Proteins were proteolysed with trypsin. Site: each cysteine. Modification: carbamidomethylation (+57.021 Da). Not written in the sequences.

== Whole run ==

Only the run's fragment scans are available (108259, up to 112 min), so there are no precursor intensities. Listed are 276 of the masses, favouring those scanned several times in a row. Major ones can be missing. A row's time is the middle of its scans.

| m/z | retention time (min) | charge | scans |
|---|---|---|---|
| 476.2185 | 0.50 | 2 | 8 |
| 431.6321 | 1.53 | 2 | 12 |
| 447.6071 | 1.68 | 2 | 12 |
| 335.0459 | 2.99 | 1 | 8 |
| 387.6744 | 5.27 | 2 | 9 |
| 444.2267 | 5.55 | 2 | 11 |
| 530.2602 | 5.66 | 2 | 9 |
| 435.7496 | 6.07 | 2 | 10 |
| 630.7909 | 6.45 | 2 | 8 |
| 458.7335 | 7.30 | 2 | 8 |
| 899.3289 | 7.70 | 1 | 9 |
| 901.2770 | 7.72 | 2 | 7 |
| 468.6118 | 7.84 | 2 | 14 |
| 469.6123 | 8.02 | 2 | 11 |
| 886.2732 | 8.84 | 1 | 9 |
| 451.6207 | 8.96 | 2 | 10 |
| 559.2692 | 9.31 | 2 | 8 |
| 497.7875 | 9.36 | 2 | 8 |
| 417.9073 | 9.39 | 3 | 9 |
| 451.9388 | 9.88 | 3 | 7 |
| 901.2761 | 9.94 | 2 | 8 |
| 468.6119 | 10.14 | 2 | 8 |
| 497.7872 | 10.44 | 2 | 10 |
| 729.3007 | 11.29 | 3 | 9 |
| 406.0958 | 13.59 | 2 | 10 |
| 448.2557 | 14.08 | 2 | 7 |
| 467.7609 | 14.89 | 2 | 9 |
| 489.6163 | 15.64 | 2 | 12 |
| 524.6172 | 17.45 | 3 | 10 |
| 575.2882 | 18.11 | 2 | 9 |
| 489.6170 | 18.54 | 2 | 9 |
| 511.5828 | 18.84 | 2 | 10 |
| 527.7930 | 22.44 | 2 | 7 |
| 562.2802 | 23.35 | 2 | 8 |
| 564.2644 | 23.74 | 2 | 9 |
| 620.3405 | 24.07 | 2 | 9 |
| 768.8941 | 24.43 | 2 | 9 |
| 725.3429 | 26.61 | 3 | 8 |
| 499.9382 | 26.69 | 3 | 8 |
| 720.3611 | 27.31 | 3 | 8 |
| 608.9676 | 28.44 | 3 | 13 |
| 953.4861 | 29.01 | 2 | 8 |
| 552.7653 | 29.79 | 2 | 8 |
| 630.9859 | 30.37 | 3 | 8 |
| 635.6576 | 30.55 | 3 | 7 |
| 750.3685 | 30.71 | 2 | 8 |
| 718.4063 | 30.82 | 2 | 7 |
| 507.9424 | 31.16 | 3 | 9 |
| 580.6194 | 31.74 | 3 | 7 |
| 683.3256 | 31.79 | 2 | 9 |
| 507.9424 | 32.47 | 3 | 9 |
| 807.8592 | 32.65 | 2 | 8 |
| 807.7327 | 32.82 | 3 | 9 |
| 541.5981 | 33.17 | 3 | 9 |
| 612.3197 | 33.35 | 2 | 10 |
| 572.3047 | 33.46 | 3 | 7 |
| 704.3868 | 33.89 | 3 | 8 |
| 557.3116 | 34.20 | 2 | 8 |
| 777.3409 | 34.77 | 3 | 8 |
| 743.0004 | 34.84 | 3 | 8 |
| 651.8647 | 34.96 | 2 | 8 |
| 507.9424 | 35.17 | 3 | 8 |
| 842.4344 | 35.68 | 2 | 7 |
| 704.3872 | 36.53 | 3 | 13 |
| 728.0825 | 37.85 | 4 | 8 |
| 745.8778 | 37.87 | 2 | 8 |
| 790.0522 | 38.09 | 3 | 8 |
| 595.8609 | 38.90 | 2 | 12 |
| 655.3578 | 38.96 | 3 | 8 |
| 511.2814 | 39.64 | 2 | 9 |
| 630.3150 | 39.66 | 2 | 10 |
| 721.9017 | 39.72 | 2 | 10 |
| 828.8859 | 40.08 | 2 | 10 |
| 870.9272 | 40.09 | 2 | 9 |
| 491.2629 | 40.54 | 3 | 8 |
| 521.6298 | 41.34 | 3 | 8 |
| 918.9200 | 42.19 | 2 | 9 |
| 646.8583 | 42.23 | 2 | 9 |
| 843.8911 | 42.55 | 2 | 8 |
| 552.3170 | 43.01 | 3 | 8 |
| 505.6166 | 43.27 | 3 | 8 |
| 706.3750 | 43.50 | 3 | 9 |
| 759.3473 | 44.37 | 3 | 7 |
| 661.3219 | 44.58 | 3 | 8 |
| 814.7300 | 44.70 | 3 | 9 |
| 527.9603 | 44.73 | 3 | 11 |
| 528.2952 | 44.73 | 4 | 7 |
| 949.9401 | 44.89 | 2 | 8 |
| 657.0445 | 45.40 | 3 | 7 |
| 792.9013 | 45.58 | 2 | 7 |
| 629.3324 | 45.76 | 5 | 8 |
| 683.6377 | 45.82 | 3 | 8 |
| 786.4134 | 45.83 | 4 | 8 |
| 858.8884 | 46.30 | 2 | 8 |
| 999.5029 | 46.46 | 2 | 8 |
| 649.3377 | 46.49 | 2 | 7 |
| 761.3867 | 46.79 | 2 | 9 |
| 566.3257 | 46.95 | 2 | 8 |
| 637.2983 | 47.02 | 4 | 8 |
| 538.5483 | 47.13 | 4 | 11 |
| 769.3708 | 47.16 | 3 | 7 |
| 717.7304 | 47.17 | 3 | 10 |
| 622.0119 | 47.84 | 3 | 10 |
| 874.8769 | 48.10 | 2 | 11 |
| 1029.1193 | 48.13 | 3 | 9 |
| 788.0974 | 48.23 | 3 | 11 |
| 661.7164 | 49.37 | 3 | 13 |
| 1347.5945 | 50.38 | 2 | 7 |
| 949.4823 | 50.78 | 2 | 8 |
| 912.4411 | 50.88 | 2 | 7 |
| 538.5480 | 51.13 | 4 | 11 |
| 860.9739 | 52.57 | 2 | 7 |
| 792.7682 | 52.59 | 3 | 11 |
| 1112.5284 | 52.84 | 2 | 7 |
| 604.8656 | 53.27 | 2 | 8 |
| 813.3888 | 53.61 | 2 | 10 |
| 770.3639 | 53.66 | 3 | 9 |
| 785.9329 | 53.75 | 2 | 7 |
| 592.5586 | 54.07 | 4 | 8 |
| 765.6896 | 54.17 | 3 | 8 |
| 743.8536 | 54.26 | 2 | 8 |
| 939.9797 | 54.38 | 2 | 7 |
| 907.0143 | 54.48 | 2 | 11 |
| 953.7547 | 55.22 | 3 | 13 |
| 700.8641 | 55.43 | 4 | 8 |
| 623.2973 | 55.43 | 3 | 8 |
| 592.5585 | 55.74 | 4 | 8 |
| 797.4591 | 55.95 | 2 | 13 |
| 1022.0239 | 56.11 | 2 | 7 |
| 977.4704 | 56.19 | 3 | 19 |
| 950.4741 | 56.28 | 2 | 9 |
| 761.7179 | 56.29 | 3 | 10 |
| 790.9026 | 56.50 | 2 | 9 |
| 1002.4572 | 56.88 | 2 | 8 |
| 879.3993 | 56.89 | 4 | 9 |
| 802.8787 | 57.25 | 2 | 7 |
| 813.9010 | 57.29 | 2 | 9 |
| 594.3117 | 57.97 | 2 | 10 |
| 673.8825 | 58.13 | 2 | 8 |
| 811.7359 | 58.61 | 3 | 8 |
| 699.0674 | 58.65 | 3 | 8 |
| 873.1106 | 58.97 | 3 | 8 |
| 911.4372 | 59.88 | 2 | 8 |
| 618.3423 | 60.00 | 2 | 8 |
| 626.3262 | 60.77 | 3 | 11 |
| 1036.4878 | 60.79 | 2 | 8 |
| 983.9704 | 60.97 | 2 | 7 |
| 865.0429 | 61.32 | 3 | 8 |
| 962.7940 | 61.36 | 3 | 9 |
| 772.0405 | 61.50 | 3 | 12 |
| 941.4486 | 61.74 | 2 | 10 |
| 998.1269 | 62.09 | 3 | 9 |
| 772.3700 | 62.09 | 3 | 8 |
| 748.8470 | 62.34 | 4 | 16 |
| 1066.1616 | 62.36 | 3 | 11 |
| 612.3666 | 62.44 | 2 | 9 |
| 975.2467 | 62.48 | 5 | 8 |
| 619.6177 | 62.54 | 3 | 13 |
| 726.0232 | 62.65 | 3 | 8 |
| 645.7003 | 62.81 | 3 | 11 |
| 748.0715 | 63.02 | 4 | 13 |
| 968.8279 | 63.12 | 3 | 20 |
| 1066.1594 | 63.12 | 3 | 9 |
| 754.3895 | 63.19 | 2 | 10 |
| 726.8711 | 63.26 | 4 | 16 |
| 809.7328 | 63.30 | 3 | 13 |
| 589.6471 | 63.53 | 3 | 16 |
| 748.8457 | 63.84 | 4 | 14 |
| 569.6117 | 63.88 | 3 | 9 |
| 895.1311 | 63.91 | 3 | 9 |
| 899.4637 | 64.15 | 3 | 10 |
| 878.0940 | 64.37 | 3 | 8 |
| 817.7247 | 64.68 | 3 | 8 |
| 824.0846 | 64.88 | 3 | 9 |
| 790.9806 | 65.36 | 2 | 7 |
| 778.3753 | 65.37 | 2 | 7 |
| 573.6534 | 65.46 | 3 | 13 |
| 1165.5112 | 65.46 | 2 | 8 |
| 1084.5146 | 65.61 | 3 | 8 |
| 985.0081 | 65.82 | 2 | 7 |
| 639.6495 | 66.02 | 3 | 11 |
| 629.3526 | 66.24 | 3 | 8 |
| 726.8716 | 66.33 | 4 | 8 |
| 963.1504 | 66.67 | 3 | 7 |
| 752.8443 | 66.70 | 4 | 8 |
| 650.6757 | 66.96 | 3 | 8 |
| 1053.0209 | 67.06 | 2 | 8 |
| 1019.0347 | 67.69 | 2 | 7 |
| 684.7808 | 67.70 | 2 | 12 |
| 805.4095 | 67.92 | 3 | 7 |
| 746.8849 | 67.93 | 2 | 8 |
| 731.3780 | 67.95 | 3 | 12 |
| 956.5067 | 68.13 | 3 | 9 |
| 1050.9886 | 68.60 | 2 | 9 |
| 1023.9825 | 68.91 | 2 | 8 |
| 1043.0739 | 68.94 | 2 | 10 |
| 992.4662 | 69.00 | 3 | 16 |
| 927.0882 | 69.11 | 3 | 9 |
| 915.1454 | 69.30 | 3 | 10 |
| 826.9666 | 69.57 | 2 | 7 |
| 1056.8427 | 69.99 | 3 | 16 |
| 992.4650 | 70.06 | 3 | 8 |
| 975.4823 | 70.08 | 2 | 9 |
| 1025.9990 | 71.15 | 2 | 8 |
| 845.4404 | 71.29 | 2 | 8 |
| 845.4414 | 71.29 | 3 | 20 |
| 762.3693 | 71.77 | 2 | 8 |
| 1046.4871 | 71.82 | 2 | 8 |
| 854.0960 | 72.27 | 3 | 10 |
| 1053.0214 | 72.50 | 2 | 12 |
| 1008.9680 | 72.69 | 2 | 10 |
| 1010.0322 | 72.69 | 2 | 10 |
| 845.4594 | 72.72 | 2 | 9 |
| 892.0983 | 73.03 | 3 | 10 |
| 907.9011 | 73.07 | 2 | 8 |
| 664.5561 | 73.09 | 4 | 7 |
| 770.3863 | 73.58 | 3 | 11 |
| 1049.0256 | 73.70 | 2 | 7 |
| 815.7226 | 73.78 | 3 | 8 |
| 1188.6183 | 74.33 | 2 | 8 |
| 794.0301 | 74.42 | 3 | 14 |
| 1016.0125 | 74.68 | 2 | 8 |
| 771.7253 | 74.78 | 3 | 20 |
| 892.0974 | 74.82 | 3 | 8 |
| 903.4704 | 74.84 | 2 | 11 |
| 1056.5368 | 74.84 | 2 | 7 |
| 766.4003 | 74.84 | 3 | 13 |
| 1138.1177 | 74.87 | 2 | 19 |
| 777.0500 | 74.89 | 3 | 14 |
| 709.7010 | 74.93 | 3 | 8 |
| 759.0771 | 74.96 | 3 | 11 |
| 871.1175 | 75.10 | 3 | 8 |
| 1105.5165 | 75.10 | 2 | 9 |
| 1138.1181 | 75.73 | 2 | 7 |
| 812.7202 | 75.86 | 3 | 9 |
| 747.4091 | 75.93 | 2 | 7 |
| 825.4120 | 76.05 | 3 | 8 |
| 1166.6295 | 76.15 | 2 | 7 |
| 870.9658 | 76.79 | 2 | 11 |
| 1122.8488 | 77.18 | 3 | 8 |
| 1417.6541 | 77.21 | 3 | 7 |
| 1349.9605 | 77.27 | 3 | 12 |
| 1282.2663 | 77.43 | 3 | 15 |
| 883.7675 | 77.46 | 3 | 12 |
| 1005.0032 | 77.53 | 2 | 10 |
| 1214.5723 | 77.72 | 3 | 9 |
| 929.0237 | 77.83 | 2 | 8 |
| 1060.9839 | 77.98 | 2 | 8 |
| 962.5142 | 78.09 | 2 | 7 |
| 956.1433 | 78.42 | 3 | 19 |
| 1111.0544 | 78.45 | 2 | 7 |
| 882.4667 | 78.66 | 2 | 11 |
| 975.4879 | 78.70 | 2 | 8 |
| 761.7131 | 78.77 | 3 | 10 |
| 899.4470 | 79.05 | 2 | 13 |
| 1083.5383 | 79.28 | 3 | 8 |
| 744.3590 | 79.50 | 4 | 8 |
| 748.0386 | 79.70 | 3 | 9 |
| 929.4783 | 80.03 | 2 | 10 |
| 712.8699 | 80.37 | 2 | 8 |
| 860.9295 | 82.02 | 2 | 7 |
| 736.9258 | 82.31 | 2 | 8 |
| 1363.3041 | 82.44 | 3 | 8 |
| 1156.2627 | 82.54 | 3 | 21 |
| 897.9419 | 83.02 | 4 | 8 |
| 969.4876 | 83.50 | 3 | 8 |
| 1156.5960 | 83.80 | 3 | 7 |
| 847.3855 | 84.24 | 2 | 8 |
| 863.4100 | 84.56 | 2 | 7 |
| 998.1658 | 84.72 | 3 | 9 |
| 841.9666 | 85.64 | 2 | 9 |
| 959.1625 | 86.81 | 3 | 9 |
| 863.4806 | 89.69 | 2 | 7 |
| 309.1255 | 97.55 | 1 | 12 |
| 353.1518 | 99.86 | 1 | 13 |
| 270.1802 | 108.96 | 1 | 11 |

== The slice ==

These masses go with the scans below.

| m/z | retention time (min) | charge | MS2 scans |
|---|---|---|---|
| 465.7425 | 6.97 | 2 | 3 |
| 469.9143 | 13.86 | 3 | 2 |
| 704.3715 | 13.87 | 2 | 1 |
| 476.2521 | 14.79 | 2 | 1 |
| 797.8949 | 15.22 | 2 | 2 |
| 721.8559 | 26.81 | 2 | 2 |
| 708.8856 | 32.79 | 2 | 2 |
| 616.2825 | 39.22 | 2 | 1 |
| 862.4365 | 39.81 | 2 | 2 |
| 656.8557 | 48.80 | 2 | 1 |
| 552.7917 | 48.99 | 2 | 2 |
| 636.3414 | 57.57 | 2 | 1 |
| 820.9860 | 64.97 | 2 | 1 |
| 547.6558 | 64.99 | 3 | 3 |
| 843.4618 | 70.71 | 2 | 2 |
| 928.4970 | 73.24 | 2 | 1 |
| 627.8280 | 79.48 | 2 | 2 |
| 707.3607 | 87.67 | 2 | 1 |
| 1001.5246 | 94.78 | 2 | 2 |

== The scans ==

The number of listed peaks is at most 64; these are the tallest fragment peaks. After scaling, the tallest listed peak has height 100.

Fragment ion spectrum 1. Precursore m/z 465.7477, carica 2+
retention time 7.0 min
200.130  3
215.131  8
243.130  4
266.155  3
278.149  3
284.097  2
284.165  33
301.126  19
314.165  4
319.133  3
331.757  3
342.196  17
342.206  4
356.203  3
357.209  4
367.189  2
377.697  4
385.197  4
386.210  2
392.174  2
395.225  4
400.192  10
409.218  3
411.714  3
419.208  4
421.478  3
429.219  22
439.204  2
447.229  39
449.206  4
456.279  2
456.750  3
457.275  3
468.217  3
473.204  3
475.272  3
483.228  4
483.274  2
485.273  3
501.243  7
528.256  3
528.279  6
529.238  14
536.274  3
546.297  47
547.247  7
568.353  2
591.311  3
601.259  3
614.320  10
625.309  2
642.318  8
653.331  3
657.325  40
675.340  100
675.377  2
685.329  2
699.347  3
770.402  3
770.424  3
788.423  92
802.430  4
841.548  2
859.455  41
Identified fragments: -
Shortlist: none found

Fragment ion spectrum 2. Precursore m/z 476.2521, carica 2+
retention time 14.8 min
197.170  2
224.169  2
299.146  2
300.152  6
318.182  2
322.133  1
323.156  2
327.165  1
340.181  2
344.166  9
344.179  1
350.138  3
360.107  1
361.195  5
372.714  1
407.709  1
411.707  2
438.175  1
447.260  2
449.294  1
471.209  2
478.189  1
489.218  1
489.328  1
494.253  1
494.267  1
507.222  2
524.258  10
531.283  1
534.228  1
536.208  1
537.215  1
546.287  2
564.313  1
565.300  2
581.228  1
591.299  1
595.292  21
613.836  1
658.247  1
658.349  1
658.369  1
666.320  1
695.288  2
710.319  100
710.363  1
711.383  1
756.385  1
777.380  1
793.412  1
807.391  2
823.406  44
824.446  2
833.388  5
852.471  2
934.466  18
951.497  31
Identified fragments: 361.195 [y2+ +WR] | 524.258 [y3+ +Y] | 595.292 [y4+ +A] | 710.319 [y5+ +D] | 823.406 [y6+ +I] | 777.380 [b6+] | 344.166 [y2-NH3+] | 340.181 [b3-NH3+] | 951.497 [parent+] | 300.152 [int(IDA)] | 536.208 [int(DAYW)]
Shortlist:
1. KIDAYWR (confidence 0.99)

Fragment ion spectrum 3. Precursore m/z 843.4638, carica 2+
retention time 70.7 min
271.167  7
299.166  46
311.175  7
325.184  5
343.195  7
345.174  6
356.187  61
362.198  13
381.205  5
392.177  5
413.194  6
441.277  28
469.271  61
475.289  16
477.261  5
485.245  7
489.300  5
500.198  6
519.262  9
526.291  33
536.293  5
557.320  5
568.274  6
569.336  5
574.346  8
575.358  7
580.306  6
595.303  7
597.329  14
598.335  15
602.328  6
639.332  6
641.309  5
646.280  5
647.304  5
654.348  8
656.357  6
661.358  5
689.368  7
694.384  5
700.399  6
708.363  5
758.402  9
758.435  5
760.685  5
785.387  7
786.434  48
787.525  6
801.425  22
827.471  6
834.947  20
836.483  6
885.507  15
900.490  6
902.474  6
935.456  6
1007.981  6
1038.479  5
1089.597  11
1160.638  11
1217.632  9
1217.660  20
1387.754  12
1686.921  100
Identified fragments: -
Shortlist: unidentified

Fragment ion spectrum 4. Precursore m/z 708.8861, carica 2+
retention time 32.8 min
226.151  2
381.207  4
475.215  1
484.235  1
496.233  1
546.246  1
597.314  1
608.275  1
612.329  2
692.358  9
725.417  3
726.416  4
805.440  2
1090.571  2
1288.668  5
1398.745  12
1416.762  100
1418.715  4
Identified fragments: 381.207 [y3+ +YAK] | 496.233 [y4+ +D] | 692.358 [y6+ +PV] | 805.440 [y7+ +I] | 1090.571 [y10+ +GDL] | 1288.668 [y12+ +PT] | 226.151 [b2+ +KP] | 612.329 [b6+] | 725.417 [b7+ +I] | 1416.762 [parent+]
Shortlist:
1. KPTGDLIPVDYAK (confidence 0.99)

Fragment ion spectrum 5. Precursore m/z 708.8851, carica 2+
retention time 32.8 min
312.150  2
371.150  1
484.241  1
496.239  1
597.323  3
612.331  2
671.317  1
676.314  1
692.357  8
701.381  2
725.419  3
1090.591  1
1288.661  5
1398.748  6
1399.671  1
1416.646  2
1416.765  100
Same precursor as scan 4 and at about the same time. Shared peaks include scan 4's b6+, b7+, y4+, y6+, y10+ and y12+.
Identified fragments: 496.239 [y4+] | 692.357 [y6+ +PV] | 1090.591 [y10+] | 1288.661 [y12+ +PT] | 612.331 [b6+] | 725.419 [b7+ +I] | 1416.765 [parent+]
Shortlist:
1. KPTGDLIPVDYAK (confidence 0.90)

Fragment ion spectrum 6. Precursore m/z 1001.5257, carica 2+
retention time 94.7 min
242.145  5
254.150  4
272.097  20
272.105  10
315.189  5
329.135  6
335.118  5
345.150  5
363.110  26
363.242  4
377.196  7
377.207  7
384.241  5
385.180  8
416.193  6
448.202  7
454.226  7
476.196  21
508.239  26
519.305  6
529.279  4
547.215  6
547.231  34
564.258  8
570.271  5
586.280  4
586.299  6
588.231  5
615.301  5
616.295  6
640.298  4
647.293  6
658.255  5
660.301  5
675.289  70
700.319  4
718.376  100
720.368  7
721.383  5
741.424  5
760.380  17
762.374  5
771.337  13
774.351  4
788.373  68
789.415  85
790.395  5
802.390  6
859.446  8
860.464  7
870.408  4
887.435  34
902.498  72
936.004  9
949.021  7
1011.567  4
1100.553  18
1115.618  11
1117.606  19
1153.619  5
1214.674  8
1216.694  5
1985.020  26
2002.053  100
Identified fragments: 377.207 [y3+ +TEK] | 508.239 [y4+ +M] | 718.376 [y6+ +PI] | 789.415 [y7+ +A] | 902.498 [y8+ +I] | 1115.618 [y10+ +NV] | 1214.674 [y11+ +V] | 936.004 [y17++] | 363.110 [b3+ +MAC] | 476.196 [b4+ +L] | 547.231 [b5+ +A] | 675.289 [b6+ +Q] | 788.373 [b7+ +L] | 887.435 [b8+ +V] | 1100.553 [b10+ +NV] | 658.255 [b6-NH3+] | 771.337 [b7-NH3+] | 870.408 [b8-NH3+] | 335.118 [a3+] | 448.202 [a4+] | 647.293 [a6+] | 760.380 [a7+] | 859.446 [a8+] | 2002.053 [parent+] | 416.193 [int(ACLA)]
Shortlist:
1. MACLAQLVNVIAPIMTEK (confidence 0.99)

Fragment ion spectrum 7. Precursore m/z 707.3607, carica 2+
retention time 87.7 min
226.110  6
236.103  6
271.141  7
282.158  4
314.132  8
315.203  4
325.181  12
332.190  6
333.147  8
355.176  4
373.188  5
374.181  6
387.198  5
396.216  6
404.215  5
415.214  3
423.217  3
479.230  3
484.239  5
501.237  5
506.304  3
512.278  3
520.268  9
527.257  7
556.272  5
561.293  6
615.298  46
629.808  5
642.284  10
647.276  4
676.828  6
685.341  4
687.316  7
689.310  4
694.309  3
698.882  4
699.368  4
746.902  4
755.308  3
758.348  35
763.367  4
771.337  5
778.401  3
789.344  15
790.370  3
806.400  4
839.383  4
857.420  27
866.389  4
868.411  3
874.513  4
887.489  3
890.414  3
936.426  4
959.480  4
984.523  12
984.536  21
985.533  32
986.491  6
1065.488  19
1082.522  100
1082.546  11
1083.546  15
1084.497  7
Identified fragments: 556.272 [y4+] | 687.316 [y5+ +M] | 758.348 [y6+ +A] | 857.420 [y7+ +V] | 1082.546 [y9+ +PQ] | 615.298 [y10++ +F] | 332.190 [b3+ +ALF] | 484.239 [y8-H2O++] | 1065.488 [y9-NH3+] | 527.257 [int(PQVAM)] | 642.284 [int(PQVAMD)]
Shortlist:
1. ALFPQVAMDFFK (confidence 0.99)

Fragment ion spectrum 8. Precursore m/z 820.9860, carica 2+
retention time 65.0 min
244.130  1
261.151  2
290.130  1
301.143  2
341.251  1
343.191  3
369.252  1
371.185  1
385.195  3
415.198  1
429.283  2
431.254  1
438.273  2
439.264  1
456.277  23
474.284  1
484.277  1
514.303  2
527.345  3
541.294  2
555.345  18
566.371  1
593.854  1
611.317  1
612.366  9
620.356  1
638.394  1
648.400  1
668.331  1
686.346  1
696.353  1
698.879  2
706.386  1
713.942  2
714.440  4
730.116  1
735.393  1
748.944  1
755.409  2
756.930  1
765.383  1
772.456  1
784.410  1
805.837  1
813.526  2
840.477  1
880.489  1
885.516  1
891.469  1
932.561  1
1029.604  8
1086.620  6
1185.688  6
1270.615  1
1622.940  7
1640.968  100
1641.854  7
Identified fragments: 648.400 [y6+] | 438.273 [y8++ +NI] | 932.561 [y9+ +G] | 1029.604 [y10+ +P] | 1086.620 [y11+ +G] | 1185.688 [y12+ +V] | 713.942 [y14++ +KI] | 343.191 [b3+ +VDK] | 456.277 [b4+ +I] | 555.345 [b5+ +V] | 612.366 [b6+ +G] | 880.489 [b9+ +PGN] | 620.356 [b12++ +IFV] | 439.264 [b4-NH3+] | 1640.968 [parent+] | 341.251 [int(KIV)]
Shortlist:
1. VDKIVGPGNIFVALAK (confidence 0.99)

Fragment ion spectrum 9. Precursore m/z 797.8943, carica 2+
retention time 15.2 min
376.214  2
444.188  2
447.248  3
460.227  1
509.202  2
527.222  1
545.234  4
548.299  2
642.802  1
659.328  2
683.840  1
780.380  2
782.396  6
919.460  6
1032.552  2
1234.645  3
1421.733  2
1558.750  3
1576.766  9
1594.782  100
Identified fragments: -
Shortlist: none found

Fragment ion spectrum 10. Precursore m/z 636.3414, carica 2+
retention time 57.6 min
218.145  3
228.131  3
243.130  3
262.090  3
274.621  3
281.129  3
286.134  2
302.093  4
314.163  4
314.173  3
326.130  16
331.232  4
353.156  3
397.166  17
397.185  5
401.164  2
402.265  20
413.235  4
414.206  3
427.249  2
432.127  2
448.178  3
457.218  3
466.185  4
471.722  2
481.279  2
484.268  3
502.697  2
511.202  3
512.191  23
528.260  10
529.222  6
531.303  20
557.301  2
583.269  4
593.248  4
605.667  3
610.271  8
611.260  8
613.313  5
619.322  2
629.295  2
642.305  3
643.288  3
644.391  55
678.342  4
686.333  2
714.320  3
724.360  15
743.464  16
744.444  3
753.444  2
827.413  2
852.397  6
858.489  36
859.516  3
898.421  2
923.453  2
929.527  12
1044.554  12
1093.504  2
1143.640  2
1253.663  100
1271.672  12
Identified fragments: 331.232 [y3+ +LAK] | 402.265 [y4+ +A] | 644.391 [y6+ +LE] | 743.464 [y7+ +V] | 858.489 [y8+ +D] | 929.527 [y9+ +A] | 1044.554 [y10+ +D] | 228.131 [b2+ +QV] | 529.222 [b5+ +DAD] | 326.130 [b3-NH3+] | 397.166 [b4-NH3+] | 512.191 [b5-NH3+] | 611.260 [b6-NH3+] | 852.397 [b8-H2O+] | 923.453 [b9-H2O+] | 1271.672 [parent+] | 401.164 [int(VDAD)] | 413.235 [int(VLEA)]
Shortlist:
1. QVDADVLEALAK (confidence 0.99)

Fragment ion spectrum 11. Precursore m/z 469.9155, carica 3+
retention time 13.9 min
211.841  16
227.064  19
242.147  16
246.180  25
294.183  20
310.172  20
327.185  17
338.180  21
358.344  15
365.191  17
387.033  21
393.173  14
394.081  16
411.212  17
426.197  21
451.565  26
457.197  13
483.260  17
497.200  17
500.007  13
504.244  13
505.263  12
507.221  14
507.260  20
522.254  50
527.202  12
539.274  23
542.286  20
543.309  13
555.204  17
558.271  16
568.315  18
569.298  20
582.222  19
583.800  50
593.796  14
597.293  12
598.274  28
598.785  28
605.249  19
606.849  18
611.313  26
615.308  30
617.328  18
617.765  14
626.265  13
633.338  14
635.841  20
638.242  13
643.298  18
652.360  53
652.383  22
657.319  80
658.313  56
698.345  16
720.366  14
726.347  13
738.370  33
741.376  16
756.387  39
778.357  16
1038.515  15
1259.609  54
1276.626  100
Identified fragments: 411.212 [y3+ +YTK] | 539.274 [y4+ +Q] | 652.360 [y5+ +I] | 1038.515 [y9+] | 583.800 [y10++ +K] | 242.147 [b2+ +IQ] | 542.286 [b5+ +KGD] | 657.319 [b6+ +D] | 756.387 [b7+ +V] | 522.254 [y4-NH3+] | 1276.626 [y11-H2O+] | 738.370 [b7-H2O+] | 393.173 [int(QYT)]
Shortlist:
1. IQKGDDVIQYTK (confidence 0.99)

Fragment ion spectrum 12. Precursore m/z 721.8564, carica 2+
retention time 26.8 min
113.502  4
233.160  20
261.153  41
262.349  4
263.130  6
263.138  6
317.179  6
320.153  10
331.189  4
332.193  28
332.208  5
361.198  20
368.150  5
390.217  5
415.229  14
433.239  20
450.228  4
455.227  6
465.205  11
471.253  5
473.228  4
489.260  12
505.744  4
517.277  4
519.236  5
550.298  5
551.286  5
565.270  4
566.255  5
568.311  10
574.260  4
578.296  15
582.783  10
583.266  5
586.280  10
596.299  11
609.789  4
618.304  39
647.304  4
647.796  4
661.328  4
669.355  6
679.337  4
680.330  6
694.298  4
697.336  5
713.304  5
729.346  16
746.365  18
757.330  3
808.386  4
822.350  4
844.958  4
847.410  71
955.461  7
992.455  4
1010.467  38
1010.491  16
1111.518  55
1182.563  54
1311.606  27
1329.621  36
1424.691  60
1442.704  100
Identified fragments: 361.198 [y3+ +VDK] | 489.260 [y4+ +Q] | 618.304 [y5+ +E] | 746.365 [y6+ +Q] | 847.410 [y7+ +T] | 1010.467 [y8+ +Y] | 505.744 [y8++] | 1111.518 [y9+ +T] | 1182.563 [y10+ +A] | 1329.621 [y11+ +F] | 261.153 [b2+ +IF] | 332.193 [b3+ +A] | 433.239 [b4+ +T] | 596.299 [b5+ +Y] | 697.336 [b6+ +T] | 471.253 [y4-H2O+] | 729.346 [y6-NH3+] | 992.455 [y8-H2O+] | 582.783 [y10-H2O++] | 583.266 [y10-NH3++] | 1311.606 [y11-H2O+] | 415.229 [b4-H2O+] | 578.296 [b5-H2O+] | 679.337 [b6-H2O+] | 808.386 [b7-NH3+] | 233.160 [a2+] | 568.311 [a5+] | 669.355 [a6+] | 1442.704 [parent+]
Shortlist:
1. IFATYTQEQVDK (confidence 0.50)
2. LFATYTQEQVDK (confidence 0.50)

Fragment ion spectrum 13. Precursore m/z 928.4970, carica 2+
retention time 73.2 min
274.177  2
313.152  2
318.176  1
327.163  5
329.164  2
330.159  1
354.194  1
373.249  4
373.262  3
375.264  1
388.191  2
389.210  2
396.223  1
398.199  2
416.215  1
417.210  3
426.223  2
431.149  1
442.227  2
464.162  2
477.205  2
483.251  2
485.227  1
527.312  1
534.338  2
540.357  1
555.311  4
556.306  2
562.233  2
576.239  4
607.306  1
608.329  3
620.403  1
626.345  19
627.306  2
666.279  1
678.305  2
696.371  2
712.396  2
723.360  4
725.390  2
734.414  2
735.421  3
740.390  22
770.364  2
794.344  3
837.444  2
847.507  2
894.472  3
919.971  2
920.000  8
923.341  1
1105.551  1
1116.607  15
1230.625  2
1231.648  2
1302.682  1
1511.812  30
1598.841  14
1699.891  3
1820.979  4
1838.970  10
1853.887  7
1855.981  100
Identified fragments: 373.249 [y3+ +VVR] | 734.414 [y6+ +DFV] | 847.507 [y7+ +I] | 1116.607 [y10+ +PGD] | 1230.625 [y11+ +N] | 1511.812 [y14+ +PLA] | 1598.841 [y15+ +S] | 1699.891 [y16+ +T] | 442.227 [b5+] | 555.311 [b6+ +L] | 626.345 [b7+ +A] | 740.390 [b8+ +N] | 837.444 [b9+ +P] | 894.472 [b10+ +G] | 607.306 [y11-NH3++] | 327.163 [b4-H2O+] | 608.329 [b7-H2O+] | 723.360 [b8-NH3+] | 1105.551 [b12-NH3+] | 527.312 [a6+] | 712.396 [a8+] | 919.971 [parent-NH3++] | 1855.981 [parent+] | 396.223 [int(PLAN)]
Shortlist:
1. GVTSPLANPGDIDFVVVR (confidence 0.99)

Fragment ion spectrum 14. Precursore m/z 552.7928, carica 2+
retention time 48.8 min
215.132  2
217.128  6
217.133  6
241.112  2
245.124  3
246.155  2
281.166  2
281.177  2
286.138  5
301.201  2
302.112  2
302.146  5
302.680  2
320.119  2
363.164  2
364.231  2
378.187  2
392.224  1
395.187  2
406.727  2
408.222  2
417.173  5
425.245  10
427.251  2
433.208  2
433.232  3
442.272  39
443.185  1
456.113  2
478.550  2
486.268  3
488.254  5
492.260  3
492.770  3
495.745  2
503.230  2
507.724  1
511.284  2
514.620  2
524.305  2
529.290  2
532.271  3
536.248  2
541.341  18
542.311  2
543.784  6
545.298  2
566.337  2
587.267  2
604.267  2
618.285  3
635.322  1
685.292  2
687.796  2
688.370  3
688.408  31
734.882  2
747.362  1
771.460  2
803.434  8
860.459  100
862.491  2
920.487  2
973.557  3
Identified fragments: 246.155 [y2+ +AR] | 442.272 [y4+ +PV] | 541.341 [y5+ +V] | 688.408 [y6+ +F] | 803.434 [y7+ +D] | 860.459 [y8+ +G] | 302.146 [b3+ +MIG] | 417.173 [b4+ +D] | 425.245 [y4-NH3+] | 524.305 [y5-NH3+] | 217.133 [a2+] | 543.784 [parent-H2O++] | 286.138 [int(IGD)] | 320.119 [int(GDF)]
Shortlist:
1. MIGDFVPVAR (confidence 0.99)

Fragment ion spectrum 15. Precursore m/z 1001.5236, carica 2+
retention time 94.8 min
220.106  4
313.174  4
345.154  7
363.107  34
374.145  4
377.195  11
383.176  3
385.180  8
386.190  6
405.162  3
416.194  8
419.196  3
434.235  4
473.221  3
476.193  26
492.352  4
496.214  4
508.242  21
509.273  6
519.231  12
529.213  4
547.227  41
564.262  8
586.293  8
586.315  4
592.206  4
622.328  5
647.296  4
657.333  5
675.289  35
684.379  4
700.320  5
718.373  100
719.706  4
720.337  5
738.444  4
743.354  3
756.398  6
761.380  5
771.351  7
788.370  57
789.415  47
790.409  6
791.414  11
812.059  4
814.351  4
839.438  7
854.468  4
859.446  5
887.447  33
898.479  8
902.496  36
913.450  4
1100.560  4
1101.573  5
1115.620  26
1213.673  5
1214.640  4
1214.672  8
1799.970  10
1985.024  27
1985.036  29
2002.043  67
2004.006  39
The same precursor as scan 6 and at about the same time. Shared peaks include that scan's b8+, b10+, y4+, y6+, y7+, y8+, y10+ and y11+.
Identified fragments: 377.195 [y3+ +TEK] | 508.242 [y4+ +M] | 718.373 [y6+ +PI] | 789.415 [y7+ +A] | 902.496 [y8+ +I] | 1115.620 [y10+ +NV] | 1214.672 [y11+ +V] | 1799.970 [y16+] | 363.107 [b3+ +MAC] | 476.193 [b4+ +L] | 547.227 [b5+ +A] | 675.289 [b6+ +Q] | 788.370 [b7+ +L] | 887.447 [b8+ +V] | 1100.560 [b10+ +NV] | 529.213 [b5-H2O+] | 771.351 [b7-NH3+] | 647.296 [a6+] | 859.446 [a8+] | 2002.043 [parent+] | 416.194 [int(ACLA)]
Shortlist:
1. MACLAQLVNVIAPIMTEK (confidence 0.99)

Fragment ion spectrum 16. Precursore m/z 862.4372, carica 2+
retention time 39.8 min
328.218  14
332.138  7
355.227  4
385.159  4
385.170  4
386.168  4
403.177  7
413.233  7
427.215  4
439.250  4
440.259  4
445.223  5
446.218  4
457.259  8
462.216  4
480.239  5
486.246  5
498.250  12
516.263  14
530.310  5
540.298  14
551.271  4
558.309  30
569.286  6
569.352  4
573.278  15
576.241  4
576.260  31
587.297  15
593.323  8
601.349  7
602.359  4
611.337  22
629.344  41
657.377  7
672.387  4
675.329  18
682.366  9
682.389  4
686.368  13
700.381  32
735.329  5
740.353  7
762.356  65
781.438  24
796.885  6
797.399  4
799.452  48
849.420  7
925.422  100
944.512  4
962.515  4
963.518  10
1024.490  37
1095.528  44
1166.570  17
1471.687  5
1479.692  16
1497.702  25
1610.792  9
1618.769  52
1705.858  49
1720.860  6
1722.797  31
Identified fragments: 462.216 [y4+] | 576.260 [y5+ +N] | 675.329 [y6+ +V] | 762.356 [y7+ +S] | 925.422 [y8+ +Y] | 1024.490 [y9+ +V] | 1095.528 [y10+ +A] | 1166.570 [y11+ +A] | 1497.702 [y14+ +TET] | 1610.792 [y15+ +L] | 328.218 [b3+ +ILT] | 457.259 [b4+ +E] | 558.309 [b5+ +T] | 629.344 [b6+ +A] | 700.381 [b7+ +A] | 799.452 [b8+ +V] | 962.515 [b9+ +Y] | 1479.692 [y14-H2O+] | 740.353 [y14-H2O++] | 796.885 [y15-H2O++] | 439.250 [b4-H2O+] | 540.298 [b5-H2O+] | 611.337 [b6-H2O+] | 682.366 [b7-H2O+] | 781.438 [b8-H2O+] | 944.512 [b9-H2O+] | 601.349 [a6+] | 672.387 [a7+]
Shortlist:
1. ILTETAAVYSVNDAEK (confidence 0.99)

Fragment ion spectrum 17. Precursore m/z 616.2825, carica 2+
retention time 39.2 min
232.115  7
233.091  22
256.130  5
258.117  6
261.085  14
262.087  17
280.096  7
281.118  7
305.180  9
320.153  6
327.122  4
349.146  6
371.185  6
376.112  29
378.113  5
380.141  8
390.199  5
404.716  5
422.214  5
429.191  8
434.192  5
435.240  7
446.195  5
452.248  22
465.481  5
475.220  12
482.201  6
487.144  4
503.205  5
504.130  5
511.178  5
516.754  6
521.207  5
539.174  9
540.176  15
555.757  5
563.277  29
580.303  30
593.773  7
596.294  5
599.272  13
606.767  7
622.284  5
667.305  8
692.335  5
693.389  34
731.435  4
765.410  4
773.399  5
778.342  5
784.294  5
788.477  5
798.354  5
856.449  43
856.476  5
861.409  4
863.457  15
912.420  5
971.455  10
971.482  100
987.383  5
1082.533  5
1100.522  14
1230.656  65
Identified fragments: 305.180 [y3+ +SAK] | 452.248 [y4+ +F] | 580.303 [y5+ +Q] | 693.389 [y6+ +I] | 856.449 [y7+ +Y] | 971.482 [y8+ +D] | 1100.522 [y9+ +E] | 261.085 [b2+ +ME] | 376.112 [b3+ +D] | 539.174 [b4+ +Y] | 563.277 [y5-NH3+] | 233.091 [a2+] | 511.178 [a4+]
Shortlist:
1. MEDYIQFSAK (confidence 0.99)

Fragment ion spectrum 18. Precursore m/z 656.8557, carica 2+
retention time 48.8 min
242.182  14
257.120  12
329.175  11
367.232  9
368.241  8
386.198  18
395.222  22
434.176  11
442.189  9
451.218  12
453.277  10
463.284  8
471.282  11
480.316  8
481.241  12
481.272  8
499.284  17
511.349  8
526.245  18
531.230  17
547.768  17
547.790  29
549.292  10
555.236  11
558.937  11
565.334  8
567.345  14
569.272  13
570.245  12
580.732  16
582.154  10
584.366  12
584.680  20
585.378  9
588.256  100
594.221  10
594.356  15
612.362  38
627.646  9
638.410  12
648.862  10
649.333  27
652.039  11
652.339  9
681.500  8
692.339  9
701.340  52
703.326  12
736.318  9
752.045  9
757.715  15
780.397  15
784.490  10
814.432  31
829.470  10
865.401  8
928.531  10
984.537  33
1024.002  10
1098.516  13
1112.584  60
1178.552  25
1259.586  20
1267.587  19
Identified fragments: 434.176 [y4+] | 531.230 [y5+ +P] | 588.256 [y6+ +G] | 701.340 [y7+ +L] | 814.432 [y8+ +I] | 984.537 [y10+ +GL] | 1112.584 [y11+ +Q] | 329.175 [b3+ +SIQ] | 386.198 [b4+ +G] | 499.284 [b5+ +L] | 612.362 [b6+ +I] | 570.245 [y6-H2O+] | 547.790 [y11-H2O++] | 481.272 [b5-H2O+] | 594.356 [b6-H2O+]
Shortlist:
1. SIQGLILGPDGDK (confidence 0.99)

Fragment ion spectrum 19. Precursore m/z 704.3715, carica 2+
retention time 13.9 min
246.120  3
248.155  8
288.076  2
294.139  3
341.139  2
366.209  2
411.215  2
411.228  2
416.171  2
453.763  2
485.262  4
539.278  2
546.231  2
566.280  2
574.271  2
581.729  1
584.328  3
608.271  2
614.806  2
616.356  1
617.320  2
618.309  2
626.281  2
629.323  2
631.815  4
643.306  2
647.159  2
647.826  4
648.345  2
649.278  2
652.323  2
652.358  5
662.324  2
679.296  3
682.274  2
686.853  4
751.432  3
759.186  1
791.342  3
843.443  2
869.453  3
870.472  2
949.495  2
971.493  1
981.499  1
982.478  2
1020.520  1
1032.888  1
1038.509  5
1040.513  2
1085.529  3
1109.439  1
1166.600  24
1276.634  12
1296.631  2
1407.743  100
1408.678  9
The same neutral mass as scan 11, in a different charge state and at about the same time. The peaks in common include scan 11's y4+, y5+ and y9+.
Identified fragments: 411.228 [y3+ +YTK] | 539.278 [y4+ +Q] | 652.358 [y5+ +I] | 751.432 [y6+ +V] | 981.499 [y8+ +DD] | 1038.509 [y9+ +G] | 1166.600 [y10+ +K] | 647.826 [y11++ +Q] | 1276.634 [y11-H2O+] | 1407.743 [parent+]
Shortlist:
1. IQKGDDVIQYTK (confidence 0.99)

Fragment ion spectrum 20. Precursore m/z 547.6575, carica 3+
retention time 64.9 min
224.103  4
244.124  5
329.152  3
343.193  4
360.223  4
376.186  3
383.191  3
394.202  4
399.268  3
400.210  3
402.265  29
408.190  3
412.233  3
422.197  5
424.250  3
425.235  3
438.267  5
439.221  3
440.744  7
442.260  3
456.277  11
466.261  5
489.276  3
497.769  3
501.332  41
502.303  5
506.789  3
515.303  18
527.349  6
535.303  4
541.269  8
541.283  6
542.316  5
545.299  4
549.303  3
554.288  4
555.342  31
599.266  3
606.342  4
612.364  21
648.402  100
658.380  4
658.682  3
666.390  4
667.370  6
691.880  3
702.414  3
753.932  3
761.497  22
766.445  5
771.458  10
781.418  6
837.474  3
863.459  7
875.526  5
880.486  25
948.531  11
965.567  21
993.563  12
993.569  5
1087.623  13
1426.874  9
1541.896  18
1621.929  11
The same neutral mass as scan 8, in a different charge state and at about the same time. Recurring here: scan 8's b3+, b4+, b5+, b6+, b9+, y6+ and y8++.
Identified fragments: 402.265 [y4+] | 501.332 [y5+ +V] | 648.402 [y6+ +F] | 761.497 [y7+ +I] | 875.526 [y8+ +N] | 438.267 [y8++] | 515.303 [y10++ +PG] | 1426.874 [y14+] | 1541.896 [y15+ +D] | 771.458 [y15++] | 343.193 [b3+ +VDK] | 456.277 [b4+ +I] | 555.342 [b5+ +V] | 612.364 [b6+ +G] | 766.445 [b8+ +PG] | 880.486 [b9+ +N] | 440.744 [b9++] | 993.569 [b10+ +I] | 506.789 [y10-NH3++] | 535.303 [y11-NH3++] | 863.459 [b9-NH3+] | 527.349 [a5+] | 965.567 [a10+] | 360.223 [int(IFV)]
Shortlist:
1. VDKIVGPGNIFVALAK (confidence 0.99)

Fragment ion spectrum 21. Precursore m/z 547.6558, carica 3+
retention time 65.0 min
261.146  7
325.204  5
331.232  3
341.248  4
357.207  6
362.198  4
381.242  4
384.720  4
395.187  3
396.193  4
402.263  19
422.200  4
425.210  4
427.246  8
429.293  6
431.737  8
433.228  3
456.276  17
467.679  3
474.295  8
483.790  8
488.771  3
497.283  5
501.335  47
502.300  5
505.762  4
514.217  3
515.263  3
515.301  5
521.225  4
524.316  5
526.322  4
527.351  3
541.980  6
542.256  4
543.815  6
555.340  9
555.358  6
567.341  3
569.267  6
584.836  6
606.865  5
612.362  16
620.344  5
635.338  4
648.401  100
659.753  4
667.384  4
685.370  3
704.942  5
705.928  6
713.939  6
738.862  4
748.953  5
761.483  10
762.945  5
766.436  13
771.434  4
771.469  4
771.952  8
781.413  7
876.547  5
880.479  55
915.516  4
The same precursor as scan 20 and at about the same time. Recurring here: scan 20's b6+, b8+, b9+, y4+, y5+, y6+, y7+ and y10++.
Identified fragments: 331.232 [y3+ +LAK] | 402.263 [y4+ +A] | 501.335 [y5+ +V] | 648.401 [y6+ +F] | 761.483 [y7+ +I] | 381.242 [y7++] | 515.301 [y10++ +PGN] | 543.815 [y11++ +G] | 713.939 [y14++ +KIV] | 771.434 [y15++ +D] | 456.276 [b4+] | 555.340 [b5+ +V] | 612.362 [b6+ +G] | 766.436 [b8+ +PG] | 880.479 [b9+ +N] | 497.283 [b10++ +I] | 620.344 [b12++ +FV] | 915.516 [y9-NH3+] | 584.836 [y12-NH3++] | 762.945 [y15-NH3++] | 431.737 [b9-H2O++] | 488.771 [b10-NH3++] | 527.351 [a5+] | 541.980 [parent-NH3+++] | 341.248 [int(KIV)] | 357.207 [int(DKI)]
Shortlist:
1. VDKIVGPGNIFVALAK (confidence 0.99)

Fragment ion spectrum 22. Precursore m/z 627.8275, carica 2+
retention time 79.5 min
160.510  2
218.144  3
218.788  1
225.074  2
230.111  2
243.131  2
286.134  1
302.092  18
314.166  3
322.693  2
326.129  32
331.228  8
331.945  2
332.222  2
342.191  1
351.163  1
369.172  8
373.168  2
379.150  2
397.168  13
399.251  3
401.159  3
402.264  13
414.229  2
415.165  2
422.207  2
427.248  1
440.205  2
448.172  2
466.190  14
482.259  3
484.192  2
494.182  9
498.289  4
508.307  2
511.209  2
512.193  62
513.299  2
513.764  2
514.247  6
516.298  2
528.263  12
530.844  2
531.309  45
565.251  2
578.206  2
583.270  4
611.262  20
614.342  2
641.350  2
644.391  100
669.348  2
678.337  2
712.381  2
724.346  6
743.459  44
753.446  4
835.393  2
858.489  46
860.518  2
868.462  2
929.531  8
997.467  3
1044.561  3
Compared with scan 10, the neutral mass is about 17.03 Da lighter. The peaks in common include scan 10's y3+, y4+, y6+, y7+, y8+ and y9+. Shifted by that mass: that scan's b5+ to 512.193.
Identified fragments: 331.228 [y3+ +LAK] | 402.264 [y4+ +A] | 531.309 [y5+ +E] | 644.391 [y6+ +L] | 743.459 [y7+ +V] | 858.489 [y8+ +D] | 929.531 [y9+ +A] | 326.129 [b3+ +(-17.03)-QVD] | 397.168 [b4+ +A] | 512.193 [b5+ +D] | 611.262 [b6+ +V] | 724.346 [b7+ +L] | 513.299 [y5-H2O+] | 494.182 [b5-H2O+] | 369.172 [a4+] | 583.270 [a6+] | 243.131 [int(LE)] | 314.166 [int(LEA)]
Shortlist:
1. (-17.03)-QVDADVLEALAK (confidence 0.99)

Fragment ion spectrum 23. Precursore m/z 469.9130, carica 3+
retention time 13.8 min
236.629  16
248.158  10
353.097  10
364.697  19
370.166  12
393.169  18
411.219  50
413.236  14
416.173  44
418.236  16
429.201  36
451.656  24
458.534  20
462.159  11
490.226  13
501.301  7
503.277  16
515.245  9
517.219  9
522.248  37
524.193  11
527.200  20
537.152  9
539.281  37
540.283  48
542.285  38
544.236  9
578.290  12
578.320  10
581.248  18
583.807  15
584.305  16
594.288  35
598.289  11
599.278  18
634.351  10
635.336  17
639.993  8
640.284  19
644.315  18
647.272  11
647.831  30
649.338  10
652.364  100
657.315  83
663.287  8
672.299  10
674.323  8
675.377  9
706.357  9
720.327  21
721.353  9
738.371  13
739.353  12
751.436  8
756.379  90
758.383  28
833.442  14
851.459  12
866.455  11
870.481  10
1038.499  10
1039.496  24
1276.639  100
The same precursor as scan 11 and at about the same time. The peaks in common include scan 11's b5+, b6+, b7+, y3+, y4+, y5+, y9+ and y10++.
Identified fragments: 248.158 [y2+ +TK] | 411.219 [y3+ +Y] | 539.281 [y4+ +Q] | 652.364 [y5+ +I] | 751.436 [y6+ +V] | 866.455 [y7+ +D] | 1038.499 [y9+ +GD] | 583.807 [y10++ +K] | 647.831 [y11++ +Q] | 542.285 [b5+] | 657.315 [b6+ +D] | 756.379 [b7+ +V] | 522.248 [y4-NH3+] | 634.351 [y5-H2O+] | 635.336 [y5-NH3+] | 1276.639 [y11-H2O+] | 640.284 [b6-NH3+] | 738.371 [b7-H2O+] | 739.353 [b7-NH3+] | 851.459 [b8-H2O+] | 416.173 [int(KGDD)] | 584.305 [y10++ isotope]
Shortlist:
1. IQKGDDVIQYTK (confidence 0.99)

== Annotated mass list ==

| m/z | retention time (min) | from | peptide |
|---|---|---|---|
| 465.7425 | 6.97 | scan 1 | not assigned |
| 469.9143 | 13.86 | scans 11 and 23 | IQKGDDVIQYTK |
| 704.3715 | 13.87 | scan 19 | IQKGDDVIQYTK |
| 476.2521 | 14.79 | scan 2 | KIDAYWR |
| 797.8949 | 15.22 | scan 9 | not assigned |
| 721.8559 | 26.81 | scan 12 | IFATYTQEQVDK (I or L uncertain) |
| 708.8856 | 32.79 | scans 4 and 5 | KPTGDLIPVDYAK |
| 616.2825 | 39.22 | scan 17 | MEDYIQFSAK |
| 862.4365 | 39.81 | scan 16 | ILTETAAVYSVNDAEK |
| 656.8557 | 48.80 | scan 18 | SIQGLILGPDGDK |
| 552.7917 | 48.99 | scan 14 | MIGDFVPVAR |
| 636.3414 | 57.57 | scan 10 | QVDADVLEALAK |
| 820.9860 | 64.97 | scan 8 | VDKIVGPGNIFVALAK |
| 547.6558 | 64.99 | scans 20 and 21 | VDKIVGPGNIFVALAK |
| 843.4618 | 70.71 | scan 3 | not assigned |
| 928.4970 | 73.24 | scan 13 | GVTSPLANPGDIDFVVVR |
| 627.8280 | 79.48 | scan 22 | (-17.03)-QVDADVLEALAK |
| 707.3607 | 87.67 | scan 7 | ALFPQVAMDFFK |
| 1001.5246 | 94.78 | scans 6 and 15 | MACLAQLVNVIAPIMTEK |